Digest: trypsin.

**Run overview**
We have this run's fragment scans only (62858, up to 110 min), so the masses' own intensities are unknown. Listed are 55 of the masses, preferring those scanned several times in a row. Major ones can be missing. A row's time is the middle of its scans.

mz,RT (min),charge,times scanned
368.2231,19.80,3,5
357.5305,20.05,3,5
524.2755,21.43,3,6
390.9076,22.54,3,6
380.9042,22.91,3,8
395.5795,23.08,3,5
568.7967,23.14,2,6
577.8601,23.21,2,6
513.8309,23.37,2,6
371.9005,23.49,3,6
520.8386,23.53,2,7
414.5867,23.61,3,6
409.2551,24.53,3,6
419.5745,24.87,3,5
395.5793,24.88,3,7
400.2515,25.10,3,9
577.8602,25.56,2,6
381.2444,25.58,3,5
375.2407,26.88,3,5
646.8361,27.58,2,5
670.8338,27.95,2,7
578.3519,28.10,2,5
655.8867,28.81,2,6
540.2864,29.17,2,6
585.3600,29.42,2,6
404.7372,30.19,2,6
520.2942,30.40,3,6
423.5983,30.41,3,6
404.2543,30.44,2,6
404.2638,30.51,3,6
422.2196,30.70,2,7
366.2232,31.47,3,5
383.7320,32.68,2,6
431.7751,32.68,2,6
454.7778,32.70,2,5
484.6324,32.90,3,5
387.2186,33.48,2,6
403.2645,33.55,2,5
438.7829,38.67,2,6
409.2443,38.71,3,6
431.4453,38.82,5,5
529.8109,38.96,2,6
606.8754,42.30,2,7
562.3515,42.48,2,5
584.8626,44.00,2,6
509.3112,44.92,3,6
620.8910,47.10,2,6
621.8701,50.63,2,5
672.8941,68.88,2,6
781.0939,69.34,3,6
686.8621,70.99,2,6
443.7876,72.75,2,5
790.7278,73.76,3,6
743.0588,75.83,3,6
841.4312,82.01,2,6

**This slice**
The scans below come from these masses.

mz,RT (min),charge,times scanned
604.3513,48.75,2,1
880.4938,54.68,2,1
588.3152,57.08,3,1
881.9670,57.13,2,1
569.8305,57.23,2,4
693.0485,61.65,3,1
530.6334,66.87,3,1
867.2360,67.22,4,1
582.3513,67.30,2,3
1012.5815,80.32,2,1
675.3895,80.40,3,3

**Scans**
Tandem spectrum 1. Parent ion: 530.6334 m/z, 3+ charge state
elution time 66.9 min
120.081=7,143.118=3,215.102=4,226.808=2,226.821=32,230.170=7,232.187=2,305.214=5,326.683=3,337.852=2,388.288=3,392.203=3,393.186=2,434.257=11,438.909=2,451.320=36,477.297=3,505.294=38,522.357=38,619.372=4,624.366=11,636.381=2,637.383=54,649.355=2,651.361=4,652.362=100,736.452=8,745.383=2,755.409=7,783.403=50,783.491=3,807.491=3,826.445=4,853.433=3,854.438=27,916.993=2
Assignment: (+304.21)-EAFMAVDAK(+304.21)
Match confidence: confident, 99%
Runners-up: none found
Explained peaks:
- b_3, 652.362
- y_3, 637.383
- b_4, 783.403
- b_2, 505.294
- y_2, 522.357
- y_1, 451.320
- b_5, 854.438
- b_1, 434.257
- a_3, 624.366
- y_4, 736.452
- a_4, 755.409
- imm(F), 120.081
- tag ion, 305.214
- y_3-H2O, 619.372
- a_5, 826.445
- internal VD, 215.102
- y_5, 807.491
- a_2, 477.297

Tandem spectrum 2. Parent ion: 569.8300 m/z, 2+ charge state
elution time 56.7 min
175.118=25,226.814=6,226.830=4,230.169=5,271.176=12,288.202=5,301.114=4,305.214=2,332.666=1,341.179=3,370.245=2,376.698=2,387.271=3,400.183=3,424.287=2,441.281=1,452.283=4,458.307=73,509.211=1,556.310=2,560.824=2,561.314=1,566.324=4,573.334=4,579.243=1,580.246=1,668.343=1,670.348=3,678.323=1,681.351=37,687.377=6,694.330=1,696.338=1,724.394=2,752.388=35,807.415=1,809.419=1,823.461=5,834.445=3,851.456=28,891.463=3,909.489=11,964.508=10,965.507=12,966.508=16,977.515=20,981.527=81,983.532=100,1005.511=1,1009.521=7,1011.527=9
Assignment: (+304.21)-FNDAVIR
Match confidence: confident, 99%
Runners-up: none found
Explained peaks:
- y_4, 458.307
- b_3, 681.351
- b_4, 752.388
- b_5, 851.456
- y_1, 175.118
- y_2-NH3, 271.176
- y_6, 687.377
- y_2, 288.202
- a_5, 823.461
- b_2, 566.324
- y_5, 573.334
- internal NDA, 301.114
- b_1, 452.283
- internal NDAV, 400.183
- y_6-NH3, 670.348
- y_3, 387.271
- tag ion, 305.214
- p-H2O++, 560.824
- y_5-NH3, 556.310
- a_1, 424.287
- y_3-NH3, 370.245
- a_4, 724.394
- p-NH3++, 561.314
- y_4-NH3, 441.281

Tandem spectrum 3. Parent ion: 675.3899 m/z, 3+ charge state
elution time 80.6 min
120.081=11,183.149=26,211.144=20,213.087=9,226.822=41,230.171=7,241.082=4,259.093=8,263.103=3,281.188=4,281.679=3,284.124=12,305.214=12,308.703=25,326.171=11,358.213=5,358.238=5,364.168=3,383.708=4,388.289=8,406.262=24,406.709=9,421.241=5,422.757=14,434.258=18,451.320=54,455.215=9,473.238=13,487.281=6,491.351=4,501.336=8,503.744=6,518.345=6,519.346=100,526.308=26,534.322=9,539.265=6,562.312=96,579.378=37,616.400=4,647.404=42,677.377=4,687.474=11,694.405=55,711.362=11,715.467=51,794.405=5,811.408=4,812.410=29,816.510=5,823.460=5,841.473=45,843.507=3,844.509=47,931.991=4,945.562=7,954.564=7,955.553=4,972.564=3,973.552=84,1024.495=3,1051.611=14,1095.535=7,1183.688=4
Assignment: (+304.21)-TLPVEEPLFDQK(+304.21)
Match confidence: confident, 99%
Runners-up: none found
Explained peaks:
- b_2, 519.346
- b_6, 973.552
- y_3, 694.405
- y_1, 451.320
- b_4, 715.467
- b_5, 844.509
- y_4, 841.473
- y_2, 579.378
- internal LP-CO, 183.149
- y_6++, 526.308
- b_1, 406.262
- internal LP, 211.144
- y_6, 1051.611
- internal PLFD, 473.238
- tag ion, 305.214
- imm(F), 120.081
- internal PVE, 326.171
- a_4, 687.474
- internal PVEE, 455.215
- b_2-H2O, 501.336
- internal EE, 259.093
- y_5, 954.564
- a_6, 945.562
- y_4++, 421.241
- internal PLF, 358.213
- y_4-H2O, 823.460
- a_5, 816.510
- y_3-NH3, 677.377
- a_2, 491.351
- internal EE-H2O, 241.082
- b_8, 1183.688
- b_3, 616.400
- internal FD, 263.103
- y_2-NH3++, 281.679

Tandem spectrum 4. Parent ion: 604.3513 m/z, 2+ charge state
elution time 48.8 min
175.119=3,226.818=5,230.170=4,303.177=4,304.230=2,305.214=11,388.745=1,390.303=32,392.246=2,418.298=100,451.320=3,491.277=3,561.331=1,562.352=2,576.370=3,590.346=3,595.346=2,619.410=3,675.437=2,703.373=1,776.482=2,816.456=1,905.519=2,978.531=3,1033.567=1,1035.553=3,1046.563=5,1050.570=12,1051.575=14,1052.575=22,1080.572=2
Assignment: (+304.21)-SIGLTEAGR
Match confidence: probable, 90%
Runners-up: none found
Explained peaks:
- tag ion, 305.214
- y_3, 303.177
- y_1, 175.119
- b_4, 675.437
- b_6, 905.519
- b_3, 562.352
- b_5, 776.482
- b_1, 392.246
- p-H2O++, 595.346
- y_7, 703.373
- y_8, 816.456

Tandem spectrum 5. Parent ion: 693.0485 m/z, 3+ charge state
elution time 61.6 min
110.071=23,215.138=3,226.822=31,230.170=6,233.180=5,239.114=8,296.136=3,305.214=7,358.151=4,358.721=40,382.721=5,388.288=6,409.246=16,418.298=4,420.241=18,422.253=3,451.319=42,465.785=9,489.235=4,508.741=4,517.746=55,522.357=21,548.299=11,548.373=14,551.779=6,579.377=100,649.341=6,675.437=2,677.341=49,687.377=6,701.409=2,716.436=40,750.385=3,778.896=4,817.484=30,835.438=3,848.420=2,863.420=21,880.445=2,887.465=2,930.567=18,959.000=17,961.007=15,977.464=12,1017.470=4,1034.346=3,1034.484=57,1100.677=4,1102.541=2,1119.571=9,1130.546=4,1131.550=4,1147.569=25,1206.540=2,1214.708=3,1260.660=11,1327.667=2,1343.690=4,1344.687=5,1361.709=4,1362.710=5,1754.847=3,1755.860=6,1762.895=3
Assignment: (+304.21)-DQEWNGIITHGAK(+304.21)
Match confidence: confident, 99%
Runners-up: none found
Explained peaks:
- y_3, 579.377
- b_6, 1034.484
- b_3, 677.341
- y_1, 451.319
- y_4, 716.436
- y_4++, 358.721
- y_5, 817.484
- b_7, 1147.569
- imm(H), 110.071
- y_2, 522.357
- b_4, 863.420
- b_1, 420.241
- y_6, 930.567
- y_5++, 409.246
- b_5, 977.464
- b_2, 548.299
- b_8, 1260.660
- y_6++, 465.785
- a_7, 1119.571
- internal TH, 239.114
- tag ion, 305.214
- p-NH3+++, 687.377
- a_3, 649.341
- b_9 isotope, 1362.710
- b_9-H2O isotope, 1344.687
- b_9, 1361.709
- b_7-NH3 isotope, 1131.550
- b_9-H2O, 1343.690
- internal WNG, 358.151
- y_8, 1100.677
- b_7-NH3, 1130.546
- internal THG, 296.136
- y_9, 1214.708
- internal IT, 215.138

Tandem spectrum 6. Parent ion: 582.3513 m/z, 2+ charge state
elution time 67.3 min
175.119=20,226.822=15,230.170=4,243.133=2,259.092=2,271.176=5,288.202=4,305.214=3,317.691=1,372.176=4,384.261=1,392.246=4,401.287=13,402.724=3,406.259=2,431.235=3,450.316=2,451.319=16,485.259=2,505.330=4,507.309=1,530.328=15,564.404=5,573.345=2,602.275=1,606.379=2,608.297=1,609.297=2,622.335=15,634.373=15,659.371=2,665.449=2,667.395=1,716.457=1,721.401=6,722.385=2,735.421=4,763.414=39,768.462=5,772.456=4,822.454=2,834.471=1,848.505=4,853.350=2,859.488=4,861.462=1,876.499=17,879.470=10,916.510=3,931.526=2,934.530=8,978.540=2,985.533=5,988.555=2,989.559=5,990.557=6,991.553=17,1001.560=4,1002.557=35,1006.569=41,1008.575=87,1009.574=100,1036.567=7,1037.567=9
Assignment: (+304.21)-SLEEIIR
Match confidence: possible, 50%
Runners-up: (+304.21)-SLEELIR (possible, 50%)
I/L variants: identical fragment masses.
Explained peaks, taking the likeliest candidate:
- b_4, 763.414
- y_1, 175.119
- b_5, 876.499
- b_3, 634.373
- y_4, 530.328
- y_3, 401.287
- y_2-NH3, 271.176
- a_4, 735.421
- internal LEE, 372.176
- b_1, 392.246
- y_2, 288.202
- y_6, 772.456
- b_2, 505.330
- a_5, 848.505
- tag ion, 305.214
- p-H2O++, 573.345
- internal LEEI, 485.259
- a_3, 606.379
- y_5, 659.371
- y_3-NH3, 384.261

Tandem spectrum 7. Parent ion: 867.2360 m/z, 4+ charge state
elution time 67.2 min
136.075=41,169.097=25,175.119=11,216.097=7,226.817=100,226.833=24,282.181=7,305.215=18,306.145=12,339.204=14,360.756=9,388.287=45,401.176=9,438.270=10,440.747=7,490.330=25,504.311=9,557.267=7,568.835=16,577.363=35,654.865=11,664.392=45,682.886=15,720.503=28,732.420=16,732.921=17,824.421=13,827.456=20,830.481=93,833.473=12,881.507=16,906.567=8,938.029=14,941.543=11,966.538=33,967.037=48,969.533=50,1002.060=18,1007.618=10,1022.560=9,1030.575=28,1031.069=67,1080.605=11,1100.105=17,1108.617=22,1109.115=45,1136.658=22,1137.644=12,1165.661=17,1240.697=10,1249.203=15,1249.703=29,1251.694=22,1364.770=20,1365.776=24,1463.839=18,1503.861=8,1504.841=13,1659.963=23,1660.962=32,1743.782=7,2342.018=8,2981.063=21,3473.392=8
Assignment: AAYSSGK(+304.21)PAIGVGAGNTPVVIDETADIK(+304.21)R
Match confidence: confident, 99%
Runners-up: none found
Explained peaks:
- y_12++, 830.481
- y_17++ isotope, 1031.069
- b_7, 969.533
- y_15++ isotope, 967.037
- y_19++ isotope, 1109.115
- internal SSGK(+304.21), 664.392
- imm(Y), 136.075
- internal SGK(+304.21), 577.363
- y_15++, 966.538
- y_12 isotope, 1660.962
- y_22++ isotope, 1249.703
- y_17++, 1030.575
- y_3, 720.503
- internal GK(+304.21), 490.330
- internal PA, 169.097
- y_9 isotope, 1365.776
- y_12, 1659.963
- y_7, 1136.658
- y_8, 1251.694
- y_19++, 1108.617
- y_9, 1364.770
- tag ion, 305.215
- b_13, 1463.839
- b_19++, 1002.060
- y_19-NH3++, 1100.105
- b_13++ isotope, 732.921
- y_7++, 568.835
- b_13++, 732.420
- y_22++, 1249.203
- y_9++, 682.886
- y_14++, 938.029
- internal PAIG, 339.204
- b_3, 306.145
- a_7, 941.543
- y_1, 175.119
- y_22-NH3++, 1240.697
- y_6, 1007.618
- internal PAIGV, 438.270
- y_3++, 360.756
- y_6++, 504.311
- y_5, 906.567
- internal PAI, 282.181
- internal NT, 216.097

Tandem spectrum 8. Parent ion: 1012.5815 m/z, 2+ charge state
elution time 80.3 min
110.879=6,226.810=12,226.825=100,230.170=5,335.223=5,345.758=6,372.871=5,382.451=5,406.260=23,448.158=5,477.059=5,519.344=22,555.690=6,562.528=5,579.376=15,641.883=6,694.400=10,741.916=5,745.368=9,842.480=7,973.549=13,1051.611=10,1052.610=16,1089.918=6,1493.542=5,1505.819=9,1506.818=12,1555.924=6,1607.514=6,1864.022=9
The same neutral mass as scan 3, in a different charge state and at about the same time. The peaks in common include that scan's b_1, b_2, b_6, y_2, y_3 and y_6.
Assignment: (+304.21)-TLPVEEPLFDQK(+304.21)
Match confidence: probable, 90%
Runners-up: none found
Explained peaks:
- b_1, 406.260
- b_2, 519.344
- y_2, 579.376
- b_6, 973.549
- y_10 isotope, 1506.818
- y_6, 1051.611
- y_3, 694.400
- y_10, 1505.819

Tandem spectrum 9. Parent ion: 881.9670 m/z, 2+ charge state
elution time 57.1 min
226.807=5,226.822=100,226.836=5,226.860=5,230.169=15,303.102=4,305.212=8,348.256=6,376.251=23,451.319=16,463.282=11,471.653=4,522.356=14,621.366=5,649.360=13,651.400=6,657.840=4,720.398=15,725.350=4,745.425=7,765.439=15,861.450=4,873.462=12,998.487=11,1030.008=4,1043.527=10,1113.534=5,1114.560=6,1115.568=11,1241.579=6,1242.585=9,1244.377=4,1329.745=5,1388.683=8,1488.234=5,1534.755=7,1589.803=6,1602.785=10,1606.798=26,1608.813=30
Assignment: (+304.21)-ASWAYDNEAK(+304.21)
Match confidence: confident, 99%
Runners-up: none found
Explained peaks:
- b_1, 376.251
- y_1, 451.319
- b_4, 720.398
- y_4, 765.439
- y_2, 522.356
- b_3, 649.360
- b_2, 463.282
- b_6, 998.487
- y_6, 1043.527
- b_8 isotope, 1242.585
- tag ion, 305.212
- a_1, 348.256
- y_3, 651.400
- b_8, 1241.579
- y_7, 1114.560
- a_3, 621.366

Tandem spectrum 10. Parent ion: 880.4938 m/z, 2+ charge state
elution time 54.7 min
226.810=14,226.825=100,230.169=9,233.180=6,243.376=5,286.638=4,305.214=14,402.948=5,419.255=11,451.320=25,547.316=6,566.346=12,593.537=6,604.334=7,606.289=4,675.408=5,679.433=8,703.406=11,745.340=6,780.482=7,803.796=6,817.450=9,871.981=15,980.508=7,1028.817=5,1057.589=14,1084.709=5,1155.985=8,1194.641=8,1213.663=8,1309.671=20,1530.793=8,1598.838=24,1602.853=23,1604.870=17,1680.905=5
Assignment: (+304.21)-NQGVNYTLDK(+304.21)
Match confidence: confident, 99%
Runners-up: none found
Explained peaks:
- y_1, 451.320
- b_9, 1309.671
- p-NH3++, 871.981
- tag ion, 305.214
- y_6, 1057.589
- y_2, 566.346
- b_4, 703.406
- b_1, 419.255
- b_5, 817.450
- y_3, 679.433
- y_8, 1213.663
- b_8, 1194.641
- b_3, 604.334
- y_4, 780.482
- b_6, 980.508
- b_2, 547.316
- a_4, 675.408

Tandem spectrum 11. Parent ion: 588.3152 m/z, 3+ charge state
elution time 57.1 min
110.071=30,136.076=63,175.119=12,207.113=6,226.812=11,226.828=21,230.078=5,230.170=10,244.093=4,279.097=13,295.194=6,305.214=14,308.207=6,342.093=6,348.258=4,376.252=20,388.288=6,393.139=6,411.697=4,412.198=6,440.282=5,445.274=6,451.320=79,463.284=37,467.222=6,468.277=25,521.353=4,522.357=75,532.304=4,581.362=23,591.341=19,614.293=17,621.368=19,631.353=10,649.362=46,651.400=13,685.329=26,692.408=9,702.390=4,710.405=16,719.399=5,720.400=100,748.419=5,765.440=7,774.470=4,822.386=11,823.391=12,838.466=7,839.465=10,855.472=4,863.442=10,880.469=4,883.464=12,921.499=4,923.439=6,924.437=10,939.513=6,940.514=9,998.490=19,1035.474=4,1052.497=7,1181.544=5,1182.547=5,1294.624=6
Same neutral mass as scan 9, in a different charge state and at about the same time. Recurring here: scan 9's b_2, b_3, b_4, b_6, y_1, y_2, y_3 and y_4.
Assignment: (+304.21)-ASWAYDNEAK(+304.21)
Match confidence: confident, 99%
Runners-up: none found
Explained peaks:
- b_4, 720.400
- y_1, 451.320
- y_2, 522.357
- imm(Y), 136.076
- b_3, 649.362
- b_2, 463.284
- b_1, 376.252
- a_3, 621.368
- b_6, 998.490
- tag ion, 305.214
- y_3, 651.400
- internal YD, 279.097
- b_5, 883.464
- y_5-NH3, 863.442
- b_3-H2O, 631.353
- a_4, 692.408
- y_4, 765.440
- b_2-H2O, 445.274
- internal YDN, 393.139
- y_4-NH3, 748.419
- internal DN, 230.078
- internal NE, 244.093
- a_1, 348.258
- a_5, 855.472
- b_4-H2O, 702.390
- y_5, 880.469
Apparently also in the isolation window: (+304.21)-YLEQTHAFYER [z=3] - y_1 175.119, y_3 467.222, b_2 581.362, y_4 614.293, y_5 685.329, b_3 710.405, y_6 822.386, b_4 838.466, y_7 923.439, b_5 939.513

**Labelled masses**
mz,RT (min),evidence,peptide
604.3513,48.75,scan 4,(+304.21)-SIGLTEAGR
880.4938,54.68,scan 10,(+304.21)-NQGVNYTLDK(+304.21)
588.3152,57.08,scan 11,(+304.21)-ASWAYDNEAK(+304.21)
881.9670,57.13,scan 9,(+304.21)-ASWAYDNEAK(+304.21)
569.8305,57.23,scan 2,(+304.21)-FNDAVIR
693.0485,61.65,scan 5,(+304.21)-DQEWNGIITHGAK(+304.21)
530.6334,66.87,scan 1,(+304.21)-EAFMAVDAK(+304.21)
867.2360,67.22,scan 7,AAYSSGK(+304.21)PAIGVGAGNTPVVIDETADIK(+304.21)R
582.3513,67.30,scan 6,(+304.21)-SLEEIIR (I or L uncertain)
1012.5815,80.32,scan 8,(+304.21)-TLPVEEPLFDQK(+304.21)
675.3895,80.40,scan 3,(+304.21)-TLPVEEPLFDQK(+304.21)